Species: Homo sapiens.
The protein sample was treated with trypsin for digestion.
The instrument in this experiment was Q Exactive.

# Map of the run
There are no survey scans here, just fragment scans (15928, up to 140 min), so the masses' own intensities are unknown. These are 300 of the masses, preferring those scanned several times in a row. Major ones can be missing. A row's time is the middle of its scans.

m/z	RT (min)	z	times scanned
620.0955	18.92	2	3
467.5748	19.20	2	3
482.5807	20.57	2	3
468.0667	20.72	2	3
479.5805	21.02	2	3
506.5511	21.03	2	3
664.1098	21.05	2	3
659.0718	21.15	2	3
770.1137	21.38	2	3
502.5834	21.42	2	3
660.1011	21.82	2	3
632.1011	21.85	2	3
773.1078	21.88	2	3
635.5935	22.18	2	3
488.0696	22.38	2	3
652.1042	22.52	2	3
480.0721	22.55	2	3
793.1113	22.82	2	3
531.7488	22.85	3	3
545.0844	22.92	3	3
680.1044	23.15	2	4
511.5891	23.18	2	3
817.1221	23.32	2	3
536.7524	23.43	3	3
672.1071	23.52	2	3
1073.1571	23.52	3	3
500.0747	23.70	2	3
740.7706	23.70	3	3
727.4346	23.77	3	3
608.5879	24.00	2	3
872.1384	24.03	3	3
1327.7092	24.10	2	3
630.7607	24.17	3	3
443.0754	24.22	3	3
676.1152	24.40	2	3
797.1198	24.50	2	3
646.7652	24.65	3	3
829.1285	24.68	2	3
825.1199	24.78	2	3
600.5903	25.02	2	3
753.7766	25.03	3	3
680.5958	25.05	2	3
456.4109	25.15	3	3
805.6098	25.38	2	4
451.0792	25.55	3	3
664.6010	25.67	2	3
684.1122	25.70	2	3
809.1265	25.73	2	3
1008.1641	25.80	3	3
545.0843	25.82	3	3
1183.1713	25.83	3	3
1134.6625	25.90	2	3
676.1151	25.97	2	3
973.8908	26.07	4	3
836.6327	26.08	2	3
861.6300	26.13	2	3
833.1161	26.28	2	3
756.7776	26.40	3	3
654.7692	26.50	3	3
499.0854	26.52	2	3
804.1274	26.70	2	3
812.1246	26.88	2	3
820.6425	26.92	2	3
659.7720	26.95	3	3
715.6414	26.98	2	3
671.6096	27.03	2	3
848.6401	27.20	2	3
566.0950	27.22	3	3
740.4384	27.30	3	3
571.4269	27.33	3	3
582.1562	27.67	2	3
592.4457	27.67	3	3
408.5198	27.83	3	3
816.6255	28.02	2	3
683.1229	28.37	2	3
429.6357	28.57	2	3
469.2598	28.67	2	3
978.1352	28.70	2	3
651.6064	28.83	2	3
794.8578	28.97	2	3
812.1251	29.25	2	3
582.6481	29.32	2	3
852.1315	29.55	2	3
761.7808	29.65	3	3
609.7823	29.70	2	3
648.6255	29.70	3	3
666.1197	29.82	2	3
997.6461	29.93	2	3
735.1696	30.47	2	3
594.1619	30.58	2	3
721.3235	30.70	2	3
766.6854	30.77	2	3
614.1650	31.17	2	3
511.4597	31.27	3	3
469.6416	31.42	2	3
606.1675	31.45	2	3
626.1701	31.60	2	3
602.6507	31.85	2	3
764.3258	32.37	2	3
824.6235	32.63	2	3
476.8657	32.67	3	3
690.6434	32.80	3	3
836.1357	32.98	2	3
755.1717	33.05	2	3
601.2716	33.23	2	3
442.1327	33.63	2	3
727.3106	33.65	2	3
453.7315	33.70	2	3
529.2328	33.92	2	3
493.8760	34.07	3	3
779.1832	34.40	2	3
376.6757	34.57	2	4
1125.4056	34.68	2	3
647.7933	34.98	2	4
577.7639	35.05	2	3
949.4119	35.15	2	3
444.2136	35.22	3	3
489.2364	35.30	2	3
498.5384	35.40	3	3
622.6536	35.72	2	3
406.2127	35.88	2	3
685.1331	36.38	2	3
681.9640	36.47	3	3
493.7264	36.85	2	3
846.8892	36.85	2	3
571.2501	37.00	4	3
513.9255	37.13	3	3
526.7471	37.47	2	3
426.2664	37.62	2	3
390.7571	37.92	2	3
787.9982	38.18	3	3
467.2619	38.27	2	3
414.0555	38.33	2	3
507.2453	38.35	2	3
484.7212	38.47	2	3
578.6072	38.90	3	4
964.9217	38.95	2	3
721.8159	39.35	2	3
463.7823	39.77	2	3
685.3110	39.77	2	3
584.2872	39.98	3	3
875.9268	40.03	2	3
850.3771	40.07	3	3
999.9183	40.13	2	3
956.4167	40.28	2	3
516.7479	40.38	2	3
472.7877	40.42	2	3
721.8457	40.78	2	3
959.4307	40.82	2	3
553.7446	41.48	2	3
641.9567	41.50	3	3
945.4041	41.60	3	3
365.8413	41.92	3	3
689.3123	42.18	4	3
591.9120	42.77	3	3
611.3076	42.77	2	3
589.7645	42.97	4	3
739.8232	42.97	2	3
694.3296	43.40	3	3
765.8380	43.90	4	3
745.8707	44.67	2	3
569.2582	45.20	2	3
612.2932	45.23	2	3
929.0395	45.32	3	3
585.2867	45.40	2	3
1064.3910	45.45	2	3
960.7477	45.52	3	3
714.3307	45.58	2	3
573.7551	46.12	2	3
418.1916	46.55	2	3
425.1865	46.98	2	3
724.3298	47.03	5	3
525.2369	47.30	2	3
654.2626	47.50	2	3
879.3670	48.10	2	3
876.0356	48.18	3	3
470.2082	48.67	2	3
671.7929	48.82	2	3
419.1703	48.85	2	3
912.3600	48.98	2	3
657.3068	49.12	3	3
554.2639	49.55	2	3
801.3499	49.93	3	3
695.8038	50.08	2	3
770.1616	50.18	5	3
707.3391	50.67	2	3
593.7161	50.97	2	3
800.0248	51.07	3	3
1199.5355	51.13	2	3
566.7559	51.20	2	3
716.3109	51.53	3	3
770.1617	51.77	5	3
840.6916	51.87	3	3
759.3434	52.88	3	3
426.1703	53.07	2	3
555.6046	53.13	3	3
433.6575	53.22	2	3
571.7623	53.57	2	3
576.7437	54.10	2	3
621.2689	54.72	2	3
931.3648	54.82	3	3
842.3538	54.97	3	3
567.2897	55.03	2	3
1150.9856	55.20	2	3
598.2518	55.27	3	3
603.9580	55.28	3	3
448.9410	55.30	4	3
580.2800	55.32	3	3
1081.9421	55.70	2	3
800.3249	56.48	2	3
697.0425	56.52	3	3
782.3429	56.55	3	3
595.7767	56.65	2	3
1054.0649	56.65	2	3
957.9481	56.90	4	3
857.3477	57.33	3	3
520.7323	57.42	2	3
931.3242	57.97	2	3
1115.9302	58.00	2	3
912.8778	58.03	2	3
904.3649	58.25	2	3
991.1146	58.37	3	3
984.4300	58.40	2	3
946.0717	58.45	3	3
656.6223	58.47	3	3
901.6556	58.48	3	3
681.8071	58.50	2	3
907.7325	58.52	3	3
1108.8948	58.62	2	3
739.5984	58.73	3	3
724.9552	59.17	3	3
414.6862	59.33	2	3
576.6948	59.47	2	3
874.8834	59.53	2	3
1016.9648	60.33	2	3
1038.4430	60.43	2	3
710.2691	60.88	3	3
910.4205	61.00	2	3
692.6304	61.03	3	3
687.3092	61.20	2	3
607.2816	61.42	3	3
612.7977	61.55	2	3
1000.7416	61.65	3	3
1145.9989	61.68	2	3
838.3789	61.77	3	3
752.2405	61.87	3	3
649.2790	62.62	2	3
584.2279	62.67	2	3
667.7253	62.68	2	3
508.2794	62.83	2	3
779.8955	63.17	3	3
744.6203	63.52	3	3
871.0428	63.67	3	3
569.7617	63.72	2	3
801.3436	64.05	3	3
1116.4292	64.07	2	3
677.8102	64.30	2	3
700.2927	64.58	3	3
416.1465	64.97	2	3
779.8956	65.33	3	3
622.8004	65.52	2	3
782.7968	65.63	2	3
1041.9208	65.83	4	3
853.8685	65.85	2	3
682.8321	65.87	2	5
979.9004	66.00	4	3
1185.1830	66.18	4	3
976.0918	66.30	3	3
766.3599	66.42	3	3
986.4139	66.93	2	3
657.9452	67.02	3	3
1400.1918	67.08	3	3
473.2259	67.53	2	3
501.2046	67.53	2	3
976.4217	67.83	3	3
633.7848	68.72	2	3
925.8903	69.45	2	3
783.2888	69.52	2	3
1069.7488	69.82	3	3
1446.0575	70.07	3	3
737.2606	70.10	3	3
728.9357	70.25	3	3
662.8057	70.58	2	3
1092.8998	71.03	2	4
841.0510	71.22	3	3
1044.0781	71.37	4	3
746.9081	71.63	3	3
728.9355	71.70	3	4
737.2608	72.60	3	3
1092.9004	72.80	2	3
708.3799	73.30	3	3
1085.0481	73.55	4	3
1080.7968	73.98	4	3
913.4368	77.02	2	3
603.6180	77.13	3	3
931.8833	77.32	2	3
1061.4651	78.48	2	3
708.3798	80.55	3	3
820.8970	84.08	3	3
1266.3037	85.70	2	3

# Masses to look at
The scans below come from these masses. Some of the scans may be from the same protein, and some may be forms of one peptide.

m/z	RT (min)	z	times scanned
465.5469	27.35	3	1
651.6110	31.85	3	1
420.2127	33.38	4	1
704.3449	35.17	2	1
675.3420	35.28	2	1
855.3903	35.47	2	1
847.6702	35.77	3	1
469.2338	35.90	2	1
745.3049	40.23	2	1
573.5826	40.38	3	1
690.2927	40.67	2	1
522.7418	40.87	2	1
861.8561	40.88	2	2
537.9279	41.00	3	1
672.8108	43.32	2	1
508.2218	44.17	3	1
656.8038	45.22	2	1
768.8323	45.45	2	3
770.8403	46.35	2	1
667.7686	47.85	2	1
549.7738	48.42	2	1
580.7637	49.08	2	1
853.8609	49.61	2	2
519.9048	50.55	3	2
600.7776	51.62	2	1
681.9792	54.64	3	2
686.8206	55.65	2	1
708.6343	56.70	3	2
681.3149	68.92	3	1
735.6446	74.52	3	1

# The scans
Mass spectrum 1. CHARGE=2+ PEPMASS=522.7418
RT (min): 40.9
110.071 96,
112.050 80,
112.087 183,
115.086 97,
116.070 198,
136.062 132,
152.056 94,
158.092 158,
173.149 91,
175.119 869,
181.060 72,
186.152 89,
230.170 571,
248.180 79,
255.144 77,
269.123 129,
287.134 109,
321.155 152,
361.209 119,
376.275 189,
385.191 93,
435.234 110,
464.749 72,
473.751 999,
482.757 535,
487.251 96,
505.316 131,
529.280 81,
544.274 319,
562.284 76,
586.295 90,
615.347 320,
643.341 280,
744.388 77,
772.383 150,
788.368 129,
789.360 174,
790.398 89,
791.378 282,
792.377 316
ID: (+229.16)-MGS(+79.97)GVER (prob. 99%)
From: Heterogeneous nuclear ribonucleoprotein M (HNRNPM, P52272)
Assignments: 473.751 is parent-H3PO4²⁺, 175.119 is y1, 230.170 is whole tag, 544.274 is b4-H3PO4, 643.341 is b5-H3PO4, 112.087 is Imm-R-NH3, 158.092 is y1-NH3, 772.383 is b6-H3PO4, 361.209 is b1, 287.134 is y2-NH3, 487.251 is b3-H3PO4, 586.295 is y6-H3PO4, 529.280 is y5-H3PO4

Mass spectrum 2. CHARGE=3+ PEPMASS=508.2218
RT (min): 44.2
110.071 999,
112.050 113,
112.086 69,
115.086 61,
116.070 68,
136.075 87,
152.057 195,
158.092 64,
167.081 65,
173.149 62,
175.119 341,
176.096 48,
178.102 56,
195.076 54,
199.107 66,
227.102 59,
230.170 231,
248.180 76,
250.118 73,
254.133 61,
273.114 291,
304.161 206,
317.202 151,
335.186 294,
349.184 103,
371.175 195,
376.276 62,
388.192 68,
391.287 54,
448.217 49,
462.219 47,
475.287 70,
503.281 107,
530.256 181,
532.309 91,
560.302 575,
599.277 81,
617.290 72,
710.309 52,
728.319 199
ID: (+229.16)-SWGHES(+79.97)PEER (prob. 99%)
From: G patch domain-containing protein 8 (GPATCH8, Q9UKJ3)
Assignments: 110.071 is Imm-H, 560.302 is b3, 175.119 is y1, 230.170 is whole tag, 304.161 is y2, 728.319 is y6-H3PO4, 530.256 is y4, 317.202 is b1, 503.281 is b2, 349.184 is b4²⁺, 532.309 is a3, 599.277 is y5-H3PO4, 475.287 is a2, 112.086 is Imm-R-NH3, 199.107 is int. PE-CO, 158.092 is y1-NH3, 227.102 is int. PE, 448.217 is b6-H3PO4²⁺

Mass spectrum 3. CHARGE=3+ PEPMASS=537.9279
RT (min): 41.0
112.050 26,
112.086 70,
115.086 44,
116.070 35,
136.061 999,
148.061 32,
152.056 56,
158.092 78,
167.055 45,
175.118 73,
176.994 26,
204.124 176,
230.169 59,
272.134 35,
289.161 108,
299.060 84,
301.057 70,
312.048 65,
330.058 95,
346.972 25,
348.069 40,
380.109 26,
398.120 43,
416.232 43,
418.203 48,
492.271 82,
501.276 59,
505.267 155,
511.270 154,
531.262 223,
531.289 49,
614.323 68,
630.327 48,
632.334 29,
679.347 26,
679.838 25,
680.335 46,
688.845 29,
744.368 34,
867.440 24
ID: (+229.16)-GEDVNRT(+79.97)LEGGR (prob. 99%)
From: Myotrophin (MTPN, P58546)
Assignments: 531.262 is b3, 505.267 is parent-H3PO4³⁺, 289.161 is y3, 492.271 is y9-H3PO4²⁺, 158.092 is y1-NH3, 175.118 is y1, 112.086 is Imm-R-NH3, 614.323 is y6-H3PO4, 230.169 is whole tag, 531.289 is y5, 630.327 is b4, 418.203 is y4, 416.232 is b2, 272.134 is y3-NH3, 744.368 is b5

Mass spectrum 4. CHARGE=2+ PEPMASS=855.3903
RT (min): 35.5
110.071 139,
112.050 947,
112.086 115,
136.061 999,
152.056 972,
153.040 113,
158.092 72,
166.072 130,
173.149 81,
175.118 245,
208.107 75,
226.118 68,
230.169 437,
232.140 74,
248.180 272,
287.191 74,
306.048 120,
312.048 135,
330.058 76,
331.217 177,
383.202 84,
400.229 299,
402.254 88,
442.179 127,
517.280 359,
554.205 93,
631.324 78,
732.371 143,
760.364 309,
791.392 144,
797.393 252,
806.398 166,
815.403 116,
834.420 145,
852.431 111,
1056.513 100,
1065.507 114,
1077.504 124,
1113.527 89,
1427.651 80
ID: (+229.16)-TADGGEPAGASS(+79.97)PAGR (prob. 85%) / (+229.16)-TADGGEPAGAS(+79.97)SPAGR (prob. 10%)
Localization is not certain.
From: Isoform 5 of Regulator of G-protein signaling 20 (RGS20, O76081-6)
Assignments (best match): 230.169 is whole tag, 517.280 is b3, 760.364 is b6, 400.229 is y4, 175.118 is y1, 331.217 is b1, 806.398 is parent-H3PO4²⁺, 732.371 is a6, 112.086 is Imm-R-NH3, 852.431 is y10-H3PO4, 1056.513 is b10, 402.254 is b2, 383.202 is y4-NH3, 631.324 is b5, 232.140 is y2, 158.092 is y1-NH3, 226.118 is int. PAG

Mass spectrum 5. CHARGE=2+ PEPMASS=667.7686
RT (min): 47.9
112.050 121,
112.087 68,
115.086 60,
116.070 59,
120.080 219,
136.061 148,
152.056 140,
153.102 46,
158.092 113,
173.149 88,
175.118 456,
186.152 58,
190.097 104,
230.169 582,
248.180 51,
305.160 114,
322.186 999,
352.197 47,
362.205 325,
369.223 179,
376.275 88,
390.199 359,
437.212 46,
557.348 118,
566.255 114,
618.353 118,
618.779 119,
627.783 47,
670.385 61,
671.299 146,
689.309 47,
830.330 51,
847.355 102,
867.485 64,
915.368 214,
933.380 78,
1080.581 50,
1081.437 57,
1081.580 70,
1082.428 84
ID: (+229.16)-C(+57.02)PS(+79.97)DEDFR (prob. 99%)
From: RNA-binding protein 12B (RBM12B, Q8IXT5)
Assignments: 322.186 is y2, 230.169 is whole tag, 175.118 is y1, 390.199 is b1, 362.205 is a1, 120.080 is Imm-F, 915.368 is b6-H3PO4, 671.299 is b4-H3PO4, 618.779 is parent-H3PO4²⁺, 566.255 is y4, 305.160 is y2-NH3, 158.092 is y1-NH3, 847.355 is y7-H3PO4, 112.087 is Imm-R-NH3, 437.212 is y3

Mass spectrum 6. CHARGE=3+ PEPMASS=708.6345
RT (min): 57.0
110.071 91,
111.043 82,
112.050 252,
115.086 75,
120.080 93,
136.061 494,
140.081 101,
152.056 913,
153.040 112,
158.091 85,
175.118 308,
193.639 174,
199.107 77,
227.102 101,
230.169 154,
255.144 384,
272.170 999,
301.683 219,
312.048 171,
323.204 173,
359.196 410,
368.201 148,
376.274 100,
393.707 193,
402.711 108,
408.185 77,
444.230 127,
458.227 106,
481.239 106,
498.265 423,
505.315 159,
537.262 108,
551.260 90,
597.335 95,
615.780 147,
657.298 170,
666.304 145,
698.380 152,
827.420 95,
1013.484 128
ID: (+229.16)-RFS(+79.97)DS(+79.97)EGEETVPEPR (prob. 99%)
From: Battenin (CLN3, Q13286)
Assignments: 272.170 is y2, 498.265 is y4, 359.196 is b4-H3PO4²⁺, 255.144 is y2-NH3, 175.118 is y1, 301.683 is b3-H3PO4²⁺, 193.639 is b1²⁺, 230.169 is whole tag, 698.380 is y6, 1013.484 is y9, 481.239 is y4-NH3, 227.102 is int. PE, 827.420 is y7, 597.335 is y5, 120.080 is Imm-F, 158.091 is y1-NH3, 199.107 is int. PE-CO, 408.185 is b4²⁺

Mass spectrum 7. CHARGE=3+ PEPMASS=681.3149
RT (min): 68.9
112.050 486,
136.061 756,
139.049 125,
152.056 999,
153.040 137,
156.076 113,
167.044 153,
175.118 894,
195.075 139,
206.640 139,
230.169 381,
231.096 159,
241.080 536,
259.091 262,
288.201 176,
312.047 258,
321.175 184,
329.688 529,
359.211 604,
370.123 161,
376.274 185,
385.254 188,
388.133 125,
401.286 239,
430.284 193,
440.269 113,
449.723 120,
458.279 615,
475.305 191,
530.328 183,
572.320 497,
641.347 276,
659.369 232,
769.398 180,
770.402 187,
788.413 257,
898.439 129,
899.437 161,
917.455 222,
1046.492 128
ID: (+229.16)-EVNS(+79.97)QEEEEEELLR (prob. 90%)
From: BRCA1-A complex subunit RAP80 (UIMC1, Q96RL1)
Assignments: 175.118 is y1, 458.279 is b2, 359.211 is b1, 241.080 is int. EE-H2O, 572.320 is b3, 230.169 is whole tag, 641.347 is b4-H3PO4, 259.091 is int. EE, 788.413 is y6, 401.286 is y3, 659.369 is y5, 917.455 is y7, 430.284 is a2, 770.402 is y6-H2O, 530.328 is y4, 769.398 is b5-H3PO4, 288.201 is y2, 899.437 is y7-H2O, 370.123 is int. EEE-H2O, 231.096 is int. EE-CO, 898.439 is b6-H3PO4, 1046.492 is y8, 388.133 is int. EEE, 440.269 is b2-H2O

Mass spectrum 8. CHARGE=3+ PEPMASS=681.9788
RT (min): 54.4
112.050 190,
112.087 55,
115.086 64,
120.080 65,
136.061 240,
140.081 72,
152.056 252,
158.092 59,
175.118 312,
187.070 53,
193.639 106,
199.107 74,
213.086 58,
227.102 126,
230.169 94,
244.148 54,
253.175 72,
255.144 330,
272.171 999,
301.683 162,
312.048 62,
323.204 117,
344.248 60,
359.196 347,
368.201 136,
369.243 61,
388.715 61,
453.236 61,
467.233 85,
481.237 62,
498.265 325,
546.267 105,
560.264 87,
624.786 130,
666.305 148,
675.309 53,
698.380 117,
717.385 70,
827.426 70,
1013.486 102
Compared with scan 6, the neutral mass is about 79.97 Da lighter. Shared peaks include scan 6's b1²⁺, y1, y2, y4, y6, y7 and y9.
ID: (+229.16)-RFS(+79.97)DSEGEETVPEPR (prob. 98%)
From: Battenin (CLN3, Q13286)
Assignments: 272.171 is y2, 359.196 is b4-H3PO4²⁺, 255.144 is y2-NH3, 498.265 is y4, 175.118 is y1, 301.683 is b3-H3PO4²⁺, 624.786 is b9-H3PO4²⁺, 227.102 is int. PE, 698.380 is y6, 193.639 is b1²⁺, 1013.486 is y9, 230.169 is whole tag, 560.264 is b8-H3PO4²⁺, 467.233 is b6-H3PO4²⁺, 199.107 is int. PE-CO, 717.385 is b4-H3PO4, 827.426 is y7, 120.080 is Imm-F, 481.237 is y4-NH3, 158.092 is y1-NH3, 112.087 is Imm-R-NH3, 675.309 is b10-H3PO4²⁺, 187.070 is int. EG

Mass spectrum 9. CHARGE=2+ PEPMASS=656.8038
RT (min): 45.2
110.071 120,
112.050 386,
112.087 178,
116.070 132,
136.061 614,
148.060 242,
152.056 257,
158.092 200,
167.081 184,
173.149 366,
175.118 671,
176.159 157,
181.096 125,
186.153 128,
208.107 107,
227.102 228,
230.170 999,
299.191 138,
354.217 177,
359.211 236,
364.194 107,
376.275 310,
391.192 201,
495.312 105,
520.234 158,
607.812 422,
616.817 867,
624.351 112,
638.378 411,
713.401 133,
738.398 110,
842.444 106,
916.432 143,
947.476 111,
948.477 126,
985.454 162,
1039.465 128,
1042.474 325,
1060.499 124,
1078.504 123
ID: (+229.16)-S(+79.97)GPLEESER (prob. 98%)
From: Coiled-coil domain-containing protein 9 (CCDC9, Q9Y3X0)
Assignments: 230.170 is whole tag, 175.118 is y1, 607.812 is parent-H3PO4²⁺, 391.192 is y3, 158.092 is y1-NH3, 112.087 is Imm-R-NH3, 520.234 is y4, 916.432 is y8

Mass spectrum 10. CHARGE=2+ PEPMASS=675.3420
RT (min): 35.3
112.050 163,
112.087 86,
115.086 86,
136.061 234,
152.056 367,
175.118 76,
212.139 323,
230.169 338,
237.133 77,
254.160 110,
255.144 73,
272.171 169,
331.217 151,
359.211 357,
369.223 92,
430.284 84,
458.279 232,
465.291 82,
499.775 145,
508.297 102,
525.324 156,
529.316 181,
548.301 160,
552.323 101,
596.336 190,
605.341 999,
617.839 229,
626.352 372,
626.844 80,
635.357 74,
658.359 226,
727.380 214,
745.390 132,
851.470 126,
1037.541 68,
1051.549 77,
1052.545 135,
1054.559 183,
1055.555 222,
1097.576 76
ID: (+229.16)-EVAES(+79.97)PRPR (prob. 99%)
From: Pleckstrin homology-like domain family B member 1 (PHLDB1, Q86UU1)
Assignments: 626.352 is parent-H3PO4²⁺, 359.211 is b1, 230.169 is whole tag, 458.279 is b2, 658.359 is b4, 727.380 is b5-H3PO4, 529.316 is b3, 272.171 is y2, 525.324 is y4, 331.217 is a1, 254.160 is y2-H2O, 508.297 is y4-NH3, 112.087 is Imm-R-NH3, 430.284 is a2, 175.118 is y1, 255.144 is y2-NH3

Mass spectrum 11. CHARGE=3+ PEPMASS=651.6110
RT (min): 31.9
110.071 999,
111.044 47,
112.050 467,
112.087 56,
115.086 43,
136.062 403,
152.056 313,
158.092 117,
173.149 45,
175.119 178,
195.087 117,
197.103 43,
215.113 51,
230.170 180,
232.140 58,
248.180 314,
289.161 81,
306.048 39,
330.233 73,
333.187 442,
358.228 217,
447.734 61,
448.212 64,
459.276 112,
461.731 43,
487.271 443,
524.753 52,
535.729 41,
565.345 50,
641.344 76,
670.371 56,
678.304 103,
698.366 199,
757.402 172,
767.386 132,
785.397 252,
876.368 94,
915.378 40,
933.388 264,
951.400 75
ID: (+229.16)-QEPGGSHGS(+79.97)ETEDTGR (prob. 98%)
From: G patch domain-containing protein 8 (GPATCH8, Q9UKJ3)
Assignments: 110.071 is Imm-H, 487.271 is b2, 333.187 is y3, 933.388 is y9-H3PO4, 785.397 is b6, 358.228 is b1, 698.366 is b5, 230.170 is whole tag, 175.119 is y1, 757.402 is a6, 767.386 is b6-H2O, 158.092 is y1-NH3, 195.087 is int. HG, 459.276 is a2, 678.304 is y6, 876.368 is y8-H3PO4, 641.344 is b4, 330.233 is a1, 448.212 is y4, 232.140 is y2, 112.087 is Imm-R-NH3, 670.371 is a5, 524.753 is b9-H3PO4²⁺, 215.113 is y2-NH3, 461.731 is b7²⁺, 535.729 is y10-H3PO4²⁺

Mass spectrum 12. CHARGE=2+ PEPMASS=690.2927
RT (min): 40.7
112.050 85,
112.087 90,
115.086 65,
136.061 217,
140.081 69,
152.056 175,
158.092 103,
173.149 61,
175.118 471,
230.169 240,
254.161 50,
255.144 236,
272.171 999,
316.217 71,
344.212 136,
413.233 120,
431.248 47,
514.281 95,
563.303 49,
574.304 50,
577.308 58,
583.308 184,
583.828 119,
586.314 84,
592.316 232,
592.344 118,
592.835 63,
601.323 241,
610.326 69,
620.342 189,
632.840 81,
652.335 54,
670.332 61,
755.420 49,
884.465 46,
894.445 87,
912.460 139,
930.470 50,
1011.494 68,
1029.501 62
ID: (+229.16)-NST(+79.97)S(+79.97)SIEPR (prob. 45%) / (+229.16)-NS(+79.97)TS(+79.97)SIEPR (prob. 20%) / (+229.16)-NST(+79.97)SS(+79.97)IEPR (prob. 15%) / (+229.16)-NSTS(+79.97)S(+79.97)IEPR (prob. 10%)
Localization is not certain.
From: Isoform 2 of Mitogen-activated protein kinase kinase kinase kinase 4 (MAP4K4, O95819-2) (or a close relative)
Assignments (best match): 272.171 is y2, 175.118 is y1, 601.323 is y5, 230.169 is whole tag, 255.144 is y2-NH3, 344.212 is b1, 413.233 is b2-H2O, 158.092 is y1-NH3, 514.281 is b3-H3PO4, 112.087 is Imm-R-NH3, 316.217 is a1, 254.161 is y2-H2O, 431.248 is b2

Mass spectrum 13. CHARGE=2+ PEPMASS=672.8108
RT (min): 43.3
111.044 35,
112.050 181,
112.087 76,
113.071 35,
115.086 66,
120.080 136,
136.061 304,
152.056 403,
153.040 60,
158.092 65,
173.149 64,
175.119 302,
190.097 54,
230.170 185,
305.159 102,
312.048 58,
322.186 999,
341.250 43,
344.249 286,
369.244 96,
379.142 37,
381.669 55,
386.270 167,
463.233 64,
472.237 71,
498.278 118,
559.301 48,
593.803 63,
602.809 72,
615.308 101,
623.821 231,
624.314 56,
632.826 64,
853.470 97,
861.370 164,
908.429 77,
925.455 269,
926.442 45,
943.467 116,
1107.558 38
ID: (+229.16)-RPS(+79.97)EEDFR (prob. 90%)
From: RNA-binding protein 12B (RBM12B, Q8IXT5)
Assignments: 322.186 is y2, 175.119 is y1, 925.455 is b6-H3PO4, 623.821 is parent-H3PO4²⁺, 230.170 is whole tag, 386.270 is b1, 861.370 is y7-H3PO4, 120.080 is Imm-F, 305.159 is y2-NH3, 112.087 is Imm-R-NH3, 158.092 is y1-NH3, 463.233 is b6-H3PO4²⁺, 381.669 is b4-NH3²⁺

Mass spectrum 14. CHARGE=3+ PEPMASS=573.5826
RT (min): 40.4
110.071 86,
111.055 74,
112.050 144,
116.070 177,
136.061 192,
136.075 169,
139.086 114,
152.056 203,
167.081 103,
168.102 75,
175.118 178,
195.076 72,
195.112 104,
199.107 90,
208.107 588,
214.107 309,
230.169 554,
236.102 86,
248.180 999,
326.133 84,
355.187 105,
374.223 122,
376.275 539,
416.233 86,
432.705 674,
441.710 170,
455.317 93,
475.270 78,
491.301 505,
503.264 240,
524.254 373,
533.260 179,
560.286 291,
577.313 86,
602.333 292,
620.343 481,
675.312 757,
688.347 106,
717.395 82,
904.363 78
ID: (+229.16)-GSEGDC(+57.02)S(+79.97)PEDK(+229.16) (prob. 99%)
From: G patch domain-containing protein 8 (GPATCH8, Q9UKJ3)
Assignments: 675.312 is b5, 230.169 is whole tag, 376.275 is y1, 491.301 is y2, 620.343 is y3, 602.333 is y3-H2O, 560.286 is b4, 503.264 is b3, 374.223 is b2, 717.395 is y4, 475.270 is a3, 904.363 is b7-H3PO4

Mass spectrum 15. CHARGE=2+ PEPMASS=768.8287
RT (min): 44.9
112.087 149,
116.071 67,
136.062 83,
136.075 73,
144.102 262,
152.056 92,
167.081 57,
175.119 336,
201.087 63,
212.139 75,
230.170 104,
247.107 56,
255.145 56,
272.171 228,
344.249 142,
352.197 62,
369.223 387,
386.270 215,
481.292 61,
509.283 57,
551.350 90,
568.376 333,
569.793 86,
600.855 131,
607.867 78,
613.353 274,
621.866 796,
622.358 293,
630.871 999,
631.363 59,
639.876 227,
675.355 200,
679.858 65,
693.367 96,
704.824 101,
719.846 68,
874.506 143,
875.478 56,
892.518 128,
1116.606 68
ID: unassigned

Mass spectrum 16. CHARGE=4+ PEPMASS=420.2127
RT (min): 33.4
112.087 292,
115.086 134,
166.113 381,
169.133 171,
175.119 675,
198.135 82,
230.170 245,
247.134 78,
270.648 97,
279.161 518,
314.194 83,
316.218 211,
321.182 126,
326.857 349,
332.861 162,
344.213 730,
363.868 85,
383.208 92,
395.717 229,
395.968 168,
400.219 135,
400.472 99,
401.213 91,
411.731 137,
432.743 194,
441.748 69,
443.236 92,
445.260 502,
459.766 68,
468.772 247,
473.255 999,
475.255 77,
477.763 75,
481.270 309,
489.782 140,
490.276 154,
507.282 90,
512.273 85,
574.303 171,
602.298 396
ID: (+229.16)-NEEPVRS(+79.97)PERR (prob. 99%)
From: SWI/SNF complex subunit SMARCC1 (SMARCC1, Q92922)
Assignments: 473.255 is b2, 344.213 is b1, 175.119 is y1, 279.161 is y4²⁺, 445.260 is a2, 602.298 is b3, 166.113 is y2²⁺, 112.087 is Imm-R-NH3, 230.170 is whole tag, 395.717 is parent-H3PO4⁴⁺, 316.218 is a1, 574.303 is a3, 395.968 is parent-H3PO4⁴⁺ iso1, 489.782 is y8-H3PO4²⁺, 270.648 is y4-NH3²⁺, 443.236 is y3-NH3, 512.273 is b7-H3PO4²⁺, 314.194 is y2-NH3, 477.763 is b6²⁺

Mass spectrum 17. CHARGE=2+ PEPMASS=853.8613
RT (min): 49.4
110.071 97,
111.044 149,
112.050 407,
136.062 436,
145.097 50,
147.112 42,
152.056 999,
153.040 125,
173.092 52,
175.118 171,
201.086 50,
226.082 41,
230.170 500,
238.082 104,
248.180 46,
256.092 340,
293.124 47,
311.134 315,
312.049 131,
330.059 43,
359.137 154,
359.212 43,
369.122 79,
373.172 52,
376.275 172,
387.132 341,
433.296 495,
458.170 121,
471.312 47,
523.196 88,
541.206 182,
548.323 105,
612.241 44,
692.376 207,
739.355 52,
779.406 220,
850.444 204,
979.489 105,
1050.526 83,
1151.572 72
ID: (+42.01)-SGS(+79.97)MATAEASGSDGK(+229.16) (prob. 70%) / (+42.01)-S(+79.97)GSMATAEASGSDGK(+229.16) (prob. 30%)
Localization is not certain.
From: Cytochrome b5 type B (CYB5B, O43169)
Assignments (best match): 230.170 is whole tag, 433.296 is y2, 387.132 is b4-H3PO4, 256.092 is b3-H3PO4, 779.406 is y6, 692.376 is y5, 850.444 is y7, 376.275 is y1, 458.170 is b5-H3PO4, 548.323 is y3, 979.489 is y8, 1050.526 is y9, 1151.572 is y10, 373.172 is int. ATAE

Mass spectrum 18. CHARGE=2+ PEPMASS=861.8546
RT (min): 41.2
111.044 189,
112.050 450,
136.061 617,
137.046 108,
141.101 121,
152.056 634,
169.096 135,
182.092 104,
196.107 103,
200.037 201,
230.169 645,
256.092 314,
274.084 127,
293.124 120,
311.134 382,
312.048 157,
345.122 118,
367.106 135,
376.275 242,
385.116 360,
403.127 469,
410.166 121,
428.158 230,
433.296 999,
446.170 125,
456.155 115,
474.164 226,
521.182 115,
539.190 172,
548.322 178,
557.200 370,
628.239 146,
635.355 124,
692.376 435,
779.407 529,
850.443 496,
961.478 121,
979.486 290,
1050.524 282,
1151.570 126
ID: (+42.01)-SGS(+79.97)M(+15.99)ATAEASGSDGK(+229.16) (prob. 75%) / (+42.01)-S(+79.97)GSM(+15.99)ATAEASGSDGK(+229.16) (prob. 25%)
Localization is not certain.
From: Cytochrome b5 type B (CYB5B, O43169)
Assignments (best match): 433.296 is y2, 230.169 is whole tag, 779.407 is y6, 850.443 is y7, 403.127 is b4-H3PO4, 692.376 is y5, 256.092 is b3-H3PO4, 979.486 is y8, 1050.524 is y9, 376.275 is y1, 474.164 is b5-H3PO4, 548.322 is y3, 1151.570 is y10, 635.355 is y4, 961.478 is y8-H2O

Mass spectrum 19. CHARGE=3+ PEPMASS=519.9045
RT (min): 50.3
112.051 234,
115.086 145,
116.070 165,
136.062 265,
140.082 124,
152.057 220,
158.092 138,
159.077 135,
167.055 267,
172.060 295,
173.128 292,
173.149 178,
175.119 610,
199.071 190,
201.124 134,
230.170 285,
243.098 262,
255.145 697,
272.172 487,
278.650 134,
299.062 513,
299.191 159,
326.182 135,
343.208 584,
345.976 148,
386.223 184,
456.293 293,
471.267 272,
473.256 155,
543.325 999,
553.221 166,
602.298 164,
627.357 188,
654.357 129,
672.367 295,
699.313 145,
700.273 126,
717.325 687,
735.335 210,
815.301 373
ID: (+229.16)-S(+79.97)SSEDAESLAPR (prob. 80%) / (+229.16)-SS(+79.97)SEDAESLAPR (prob. 15%)
Localization is not certain.
From: La-related protein 7 (LARP7, Q4G0J3)
Assignments (best match): 543.325 is y5, 255.145 is y2-NH3, 717.325 is b5-H3PO4, 175.119 is y1, 343.208 is y3, 272.172 is y2, 815.301 is b5, 672.367 is y6, 456.293 is y4, 173.128 is int. SL-CO, 230.170 is whole tag, 386.223 is b2-H3PO4, 553.221 is b3-H2O, 602.298 is b4-H3PO4, 473.256 is b3-H3PO4, 158.092 is y1-NH3, 326.182 is y3-NH3, 201.124 is int. SL, 654.357 is y6-H2O, 700.273 is b4

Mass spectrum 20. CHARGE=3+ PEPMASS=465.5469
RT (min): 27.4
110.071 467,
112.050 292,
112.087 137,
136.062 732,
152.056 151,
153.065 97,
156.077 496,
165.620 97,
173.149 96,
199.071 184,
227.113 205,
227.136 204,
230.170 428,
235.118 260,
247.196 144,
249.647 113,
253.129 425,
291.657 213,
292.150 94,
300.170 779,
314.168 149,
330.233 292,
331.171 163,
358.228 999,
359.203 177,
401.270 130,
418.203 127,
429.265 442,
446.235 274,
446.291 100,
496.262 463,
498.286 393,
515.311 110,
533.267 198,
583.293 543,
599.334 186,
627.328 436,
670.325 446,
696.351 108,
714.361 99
ID: (+229.16)-QAS(+79.97)ESSSRPH (prob. 99%)
From: Uridine-cytidine kinase 2 (UCK2, Q9BZX2)
Assignments: 358.228 is b1, 583.293 is y5, 156.077 is y1, 110.071 is Imm-H, 496.262 is y4, 670.325 is y6, 429.265 is b2, 627.328 is b4-H3PO4, 230.170 is whole tag, 253.129 is y2, 498.286 is b3-H3PO4, 330.233 is a1, 235.118 is y2-H2O, 331.171 is int. SSR, 112.087 is Imm-R-NH3, 401.270 is a2, 418.203 is int. SSSR, 714.361 is b5-H3PO4, 292.150 is y5²⁺

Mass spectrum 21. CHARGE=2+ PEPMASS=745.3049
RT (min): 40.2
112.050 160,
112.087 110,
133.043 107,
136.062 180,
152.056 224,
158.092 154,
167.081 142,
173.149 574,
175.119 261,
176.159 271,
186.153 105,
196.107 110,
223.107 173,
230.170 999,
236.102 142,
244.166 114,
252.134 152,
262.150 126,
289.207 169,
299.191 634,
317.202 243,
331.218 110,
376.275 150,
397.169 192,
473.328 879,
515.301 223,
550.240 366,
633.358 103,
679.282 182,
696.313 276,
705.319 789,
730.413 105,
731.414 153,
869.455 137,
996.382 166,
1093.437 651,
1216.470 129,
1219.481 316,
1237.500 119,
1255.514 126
ID: (+229.16)-S(+79.97)PGMEEAGC(+57.02)SR (prob. 99%)
From: BRCA1-A complex subunit RAP80 (UIMC1, Q96RL1)
Assignments: 230.170 is whole tag, 1093.437 is y10, 550.240 is y5, 696.313 is parent-H3PO4²⁺, 175.119 is y1, 397.169 is b1, 679.282 is y6, 996.382 is y9, 158.092 is y1-NH3, 262.150 is y2, 112.087 is Imm-R-NH3, 133.043 is Imm-C(cam)

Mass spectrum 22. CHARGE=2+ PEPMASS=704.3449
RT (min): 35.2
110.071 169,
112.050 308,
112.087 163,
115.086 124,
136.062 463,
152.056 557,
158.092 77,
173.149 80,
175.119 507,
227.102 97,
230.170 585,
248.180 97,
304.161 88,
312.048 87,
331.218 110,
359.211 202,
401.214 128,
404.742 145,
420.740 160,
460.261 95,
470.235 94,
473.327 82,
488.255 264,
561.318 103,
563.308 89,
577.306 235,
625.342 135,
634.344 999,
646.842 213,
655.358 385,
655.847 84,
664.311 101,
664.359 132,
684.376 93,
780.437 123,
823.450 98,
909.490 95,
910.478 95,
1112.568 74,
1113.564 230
ID: (+229.16)-EEPVRS(+79.97)PER (prob. 99%)
From: SWI/SNF complex subunit SMARCC1 (SMARCC1, Q92922)
Assignments: 230.170 is whole tag, 175.119 is y1, 655.358 is parent-H3PO4²⁺, 488.255 is b2, 359.211 is b1, 112.087 is Imm-R-NH3, 420.740 is b5²⁺, 401.214 is y3, 331.218 is a1, 823.450 is b5-NH3, 460.261 is a2, 909.490 is b6-H3PO4, 470.235 is y4-H3PO4, 684.376 is b4, 304.161 is y2, 158.092 is y1-NH3

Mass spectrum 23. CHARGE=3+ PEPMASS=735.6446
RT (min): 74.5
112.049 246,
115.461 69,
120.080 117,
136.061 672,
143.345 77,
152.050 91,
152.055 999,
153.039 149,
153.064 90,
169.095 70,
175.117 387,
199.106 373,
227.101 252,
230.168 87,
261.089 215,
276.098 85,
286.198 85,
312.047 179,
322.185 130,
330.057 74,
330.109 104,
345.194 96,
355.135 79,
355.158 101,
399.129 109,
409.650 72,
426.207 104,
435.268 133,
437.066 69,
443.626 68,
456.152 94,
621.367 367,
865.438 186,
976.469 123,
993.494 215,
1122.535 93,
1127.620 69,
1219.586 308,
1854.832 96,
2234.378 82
ID: (+42.01)-AM(+15.99)S(+79.97)SGGSGGGVPEQEDSVLFR (prob. 50%) / (+42.01)-AM(+15.99)SSGGS(+79.97)GGGVPEQEDSVLFR (prob. 30%) / (+42.01)-AM(+15.99)SS(+79.97)GGSGGGVPEQEDSVLFR (prob. 20%)
Localization is not certain.
From: Survival motor neuron protein (SMN1, Q16637)
Assignments (best match): 175.117 is y1, 621.367 is y5, 1219.586 is y10, 261.089 is b2, 993.494 is y8, 865.438 is y7, 435.268 is y3, 322.185 is y2, 976.469 is y8-NH3, 120.080 is Imm-F, 330.109 is b3-H3PO4, 355.158 is int. PEQ, 1122.535 is y9

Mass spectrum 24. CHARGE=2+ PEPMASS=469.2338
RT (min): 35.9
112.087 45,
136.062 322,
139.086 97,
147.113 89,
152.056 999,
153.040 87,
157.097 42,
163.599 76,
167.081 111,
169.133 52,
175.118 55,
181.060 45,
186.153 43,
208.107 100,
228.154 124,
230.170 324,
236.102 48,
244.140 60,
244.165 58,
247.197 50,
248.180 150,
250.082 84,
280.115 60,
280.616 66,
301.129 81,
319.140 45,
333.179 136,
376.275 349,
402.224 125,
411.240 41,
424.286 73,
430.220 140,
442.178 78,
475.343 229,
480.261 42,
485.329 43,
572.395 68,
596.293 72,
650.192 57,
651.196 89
ID: none found

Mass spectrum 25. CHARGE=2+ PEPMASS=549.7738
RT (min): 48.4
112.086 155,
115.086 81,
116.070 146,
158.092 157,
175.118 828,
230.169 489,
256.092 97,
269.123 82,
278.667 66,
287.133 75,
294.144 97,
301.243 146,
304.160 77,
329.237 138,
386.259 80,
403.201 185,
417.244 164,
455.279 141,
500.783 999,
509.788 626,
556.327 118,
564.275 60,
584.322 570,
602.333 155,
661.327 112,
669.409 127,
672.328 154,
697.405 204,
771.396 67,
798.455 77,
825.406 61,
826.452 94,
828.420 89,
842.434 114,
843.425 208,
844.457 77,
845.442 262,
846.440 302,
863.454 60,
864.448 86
ID: (+229.16)-VGS(+79.97)EIER (prob. 99%)
From: Heterogeneous nuclear ribonucleoprotein M (HNRNPM, P52272)
Assignments: 500.783 is parent-H3PO4²⁺, 175.118 is y1, 584.322 is b4-H3PO4, 230.169 is whole tag, 697.405 is b5-H3PO4, 417.244 is y3, 158.092 is y1-NH3, 112.086 is Imm-R-NH3, 672.328 is y6-H3PO4, 301.243 is a1, 455.279 is b3-H3PO4, 329.237 is b1, 826.452 is b6-H3PO4, 386.259 is b2, 304.160 is y2, 287.133 is y2-NH3

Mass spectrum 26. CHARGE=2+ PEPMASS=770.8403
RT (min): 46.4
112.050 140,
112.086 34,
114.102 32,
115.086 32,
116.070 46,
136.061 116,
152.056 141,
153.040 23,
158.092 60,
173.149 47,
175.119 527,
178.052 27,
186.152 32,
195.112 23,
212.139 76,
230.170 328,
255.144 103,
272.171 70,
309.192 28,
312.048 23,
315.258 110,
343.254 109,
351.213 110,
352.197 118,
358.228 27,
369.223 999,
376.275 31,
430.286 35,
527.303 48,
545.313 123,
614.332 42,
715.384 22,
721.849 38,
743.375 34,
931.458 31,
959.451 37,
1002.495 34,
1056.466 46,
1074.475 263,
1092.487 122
ID: (+229.16)-ISDS(+79.97)ESEDPPR (prob. 85%) / (+229.16)-ISDSES(+79.97)EDPPR (prob. 15%)
Localization is not certain.
From: Protein IWS1 homolog (IWS1, Q96ST2)
Assignments (best match): 369.223 is y3, 175.119 is y1, 230.170 is whole tag, 1074.475 is b8-H3PO4, 545.313 is b3, 352.197 is y3-NH3, 351.213 is y3-H2O, 315.258 is a1, 343.254 is b1, 255.144 is y2-NH3, 272.171 is y2, 158.092 is y1-NH3, 527.303 is b3-H2O, 614.332 is b4-H3PO4, 721.849 is parent-H3PO4²⁺, 959.451 is b7-H3PO4, 430.286 is b2, 112.086 is Imm-R-NH3, 743.375 is b5-H3PO4, 195.112 is int. PP

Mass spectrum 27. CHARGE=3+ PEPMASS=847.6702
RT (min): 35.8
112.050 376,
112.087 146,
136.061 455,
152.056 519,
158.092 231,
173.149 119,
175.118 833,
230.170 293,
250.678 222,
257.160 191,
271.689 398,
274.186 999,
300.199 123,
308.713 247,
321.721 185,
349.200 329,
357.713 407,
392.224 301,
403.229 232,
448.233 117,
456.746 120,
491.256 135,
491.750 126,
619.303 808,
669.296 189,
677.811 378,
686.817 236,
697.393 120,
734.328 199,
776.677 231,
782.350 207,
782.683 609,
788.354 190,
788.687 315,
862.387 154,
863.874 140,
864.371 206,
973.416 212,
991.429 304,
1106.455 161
ID: (+229.16)-RRGDS(+79.97)ES(+79.97)EEDEQDSEEVR (prob. 99%)
From: Splicing factor C9orf78 (C9orf78, Q9NZ63)
Assignments: 274.186 is y2, 175.118 is y1, 619.303 is y5, 357.713 is b4²⁺, 271.689 is b2²⁺, 349.200 is b4-NH3²⁺, 991.429 is y8, 392.224 is b5-H3PO4²⁺, 230.170 is whole tag, 403.229 is y3, 158.092 is y1-NH3, 973.416 is y8-H2O, 734.328 is y6, 257.160 is y2-NH3, 1106.455 is y9, 862.387 is y7, 112.087 is Imm-R-NH3, 300.199 is b3²⁺, 697.393 is b4-NH3, 456.746 is b6-H3PO4²⁺

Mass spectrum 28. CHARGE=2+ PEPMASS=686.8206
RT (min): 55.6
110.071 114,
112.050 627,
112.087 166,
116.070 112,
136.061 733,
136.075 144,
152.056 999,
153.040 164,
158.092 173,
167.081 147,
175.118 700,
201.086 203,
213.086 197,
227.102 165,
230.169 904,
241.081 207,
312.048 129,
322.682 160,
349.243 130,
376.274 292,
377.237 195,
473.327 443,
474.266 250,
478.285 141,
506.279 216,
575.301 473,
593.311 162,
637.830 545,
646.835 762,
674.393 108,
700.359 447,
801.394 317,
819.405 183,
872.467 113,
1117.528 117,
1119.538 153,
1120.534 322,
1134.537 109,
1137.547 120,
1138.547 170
ID: (+229.16)-FES(+79.97)PEVAER (prob. 99%)
From: Heterogeneous nuclear ribonucleoprotein M (HNRNPM, P52272)
Assignments: 230.169 is whole tag, 175.118 is y1, 637.830 is parent-H3PO4²⁺, 575.301 is b3-H3PO4, 700.359 is y6, 801.394 is b5-H3PO4, 474.266 is y4, 506.279 is b2, 377.237 is b1, 158.092 is y1-NH3, 112.087 is Imm-R-NH3, 478.285 is a2, 349.243 is a1

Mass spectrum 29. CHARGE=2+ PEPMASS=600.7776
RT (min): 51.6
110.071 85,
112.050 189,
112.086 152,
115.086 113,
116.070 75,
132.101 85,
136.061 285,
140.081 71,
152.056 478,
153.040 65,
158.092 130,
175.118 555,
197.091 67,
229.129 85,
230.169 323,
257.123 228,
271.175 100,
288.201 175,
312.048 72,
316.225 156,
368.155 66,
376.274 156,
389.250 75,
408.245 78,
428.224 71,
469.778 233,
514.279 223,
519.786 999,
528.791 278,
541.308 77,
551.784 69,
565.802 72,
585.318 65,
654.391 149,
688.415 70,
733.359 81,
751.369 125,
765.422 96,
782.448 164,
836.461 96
ID: not identified

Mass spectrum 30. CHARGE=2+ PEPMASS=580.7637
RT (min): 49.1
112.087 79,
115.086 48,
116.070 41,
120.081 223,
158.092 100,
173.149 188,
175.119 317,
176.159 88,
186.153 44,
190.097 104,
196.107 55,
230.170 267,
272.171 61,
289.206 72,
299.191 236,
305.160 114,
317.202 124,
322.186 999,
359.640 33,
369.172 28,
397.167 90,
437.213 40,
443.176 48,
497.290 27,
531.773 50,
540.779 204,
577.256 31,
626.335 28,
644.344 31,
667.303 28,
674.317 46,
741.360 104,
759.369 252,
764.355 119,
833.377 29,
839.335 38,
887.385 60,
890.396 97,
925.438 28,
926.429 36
ID: (+229.16)-S(+79.97)PTEDFR (prob. 99%)
From: RNA-binding protein 12B (RBM12B, Q8IXT5)
Assignments: 322.186 is y2, 175.119 is y1, 230.170 is whole tag, 120.081 is Imm-F, 764.355 is y6, 305.160 is y2-NH3, 741.360 is b5-H3PO4, 158.092 is y1-NH3, 397.167 is b1, 112.087 is Imm-R-NH3, 531.773 is parent-H3PO4²⁺, 443.176 is int. PTED, 437.213 is y3, 839.335 is b5, 577.256 is b3-H2O, 626.335 is b4-H3PO4, 369.172 is a1, 667.303 is y5, 497.290 is b3-H3PO4

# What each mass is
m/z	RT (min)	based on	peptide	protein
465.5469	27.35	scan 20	(+229.16)-QAS(+79.97)ESSSRPH	UCK2
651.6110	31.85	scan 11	(+229.16)-QEPGGSHGS(+79.97)ETEDTGR	GPATCH8
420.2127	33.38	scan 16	(+229.16)-NEEPVRS(+79.97)PERR	SMARCC1
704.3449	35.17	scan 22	(+229.16)-EEPVRS(+79.97)PER	SMARCC1
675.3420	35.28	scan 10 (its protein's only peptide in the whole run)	(+229.16)-EVAES(+79.97)PRPR	PHLDB1 (rests on one peptide)
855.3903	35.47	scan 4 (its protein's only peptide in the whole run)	(+229.16)-TADGGEPAGASS(+79.97)PAGR (site uncertain)	RGS20 (rests on one peptide)
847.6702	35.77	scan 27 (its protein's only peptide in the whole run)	(+229.16)-RRGDS(+79.97)ES(+79.97)EEDEQDSEEVR	C9orf78 (rests on one peptide)
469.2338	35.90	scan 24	unknown	-
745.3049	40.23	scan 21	(+229.16)-S(+79.97)PGMEEAGC(+57.02)SR	UIMC1
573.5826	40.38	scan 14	(+229.16)-GSEGDC(+57.02)S(+79.97)PEDK(+229.16)	GPATCH8
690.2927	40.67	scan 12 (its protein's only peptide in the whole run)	(+229.16)-NST(+79.97)S(+79.97)SIEPR (site uncertain)	MAP4K4 (or a close relative) (rests on one peptide)
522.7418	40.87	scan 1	(+229.16)-MGS(+79.97)GVER	HNRNPM
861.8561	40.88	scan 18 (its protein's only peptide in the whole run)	(+42.01)-SGS(+79.97)M(+15.99)ATAEASGSDGK(+229.16) (site uncertain)	CYB5B (rests on one peptide)
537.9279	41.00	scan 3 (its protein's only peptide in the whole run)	(+229.16)-GEDVNRT(+79.97)LEGGR	MTPN (rests on one peptide)
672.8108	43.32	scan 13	(+229.16)-RPS(+79.97)EEDFR	RBM12B
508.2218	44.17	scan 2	(+229.16)-SWGHES(+79.97)PEER	GPATCH8
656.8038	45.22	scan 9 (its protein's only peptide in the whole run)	(+229.16)-S(+79.97)GPLEESER	CCDC9 (rests on one peptide)
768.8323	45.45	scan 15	unknown	-
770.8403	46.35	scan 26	(+229.16)-ISDS(+79.97)ESEDPPR (site uncertain)	IWS1
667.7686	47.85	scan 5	(+229.16)-C(+57.02)PS(+79.97)DEDFR	RBM12B
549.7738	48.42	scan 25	(+229.16)-VGS(+79.97)EIER	HNRNPM
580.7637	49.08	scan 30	(+229.16)-S(+79.97)PTEDFR	RBM12B
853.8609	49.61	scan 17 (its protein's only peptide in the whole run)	(+42.01)-SGS(+79.97)MATAEASGSDGK(+229.16) (site uncertain)	CYB5B (rests on one peptide)
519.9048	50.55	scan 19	(+229.16)-S(+79.97)SSEDAESLAPR (site uncertain)	LARP7
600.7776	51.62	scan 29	unknown	-
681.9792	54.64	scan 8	(+229.16)-RFS(+79.97)DSEGEETVPEPR	CLN3
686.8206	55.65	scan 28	(+229.16)-FES(+79.97)PEVAER	HNRNPM
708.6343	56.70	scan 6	(+229.16)-RFS(+79.97)DS(+79.97)EGEETVPEPR	CLN3
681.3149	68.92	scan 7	(+229.16)-EVNS(+79.97)QEEEEEELLR	UIMC1
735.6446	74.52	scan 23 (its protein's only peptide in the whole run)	(+42.01)-AM(+15.99)S(+79.97)SGGSGGGVPEQEDSVLFR (site uncertain)	SMN1 (rests on one peptide)

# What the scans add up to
- Scans 1, 25 and 28: 3 peptides of Heterogeneous nuclear ribonucleoprotein M (HNRNPM, P52272). These scans cover residues 430-436, 511-517 and 699-707 of its 730 residues.
- Scans 2, 11 and 14: 3 peptides of G patch domain-containing protein 8 (GPATCH8, Q9UKJ3). These scans cover residues 645-660, 1009-1018 and 1075-1085 of its 1502 residues.
- Scans 5, 13 and 30: 3 peptides of RNA-binding protein 12B (RBM12B, Q8IXT5). These scans cover residues 589-596, 638-644 and 837-844 of its 1001 residues.
- Scans 7 and 21: 2 peptides of BRCA1-A complex subunit RAP80 (UIMC1, Q96RL1). These scans cover residues 98-111 and 653-663 of its 719 residues.
- Scans 16 and 22: 2 peptides of SWI/SNF complex subunit SMARCC1 (SMARCC1, Q92922). These scans cover residues 304-314 of its 1105 residues.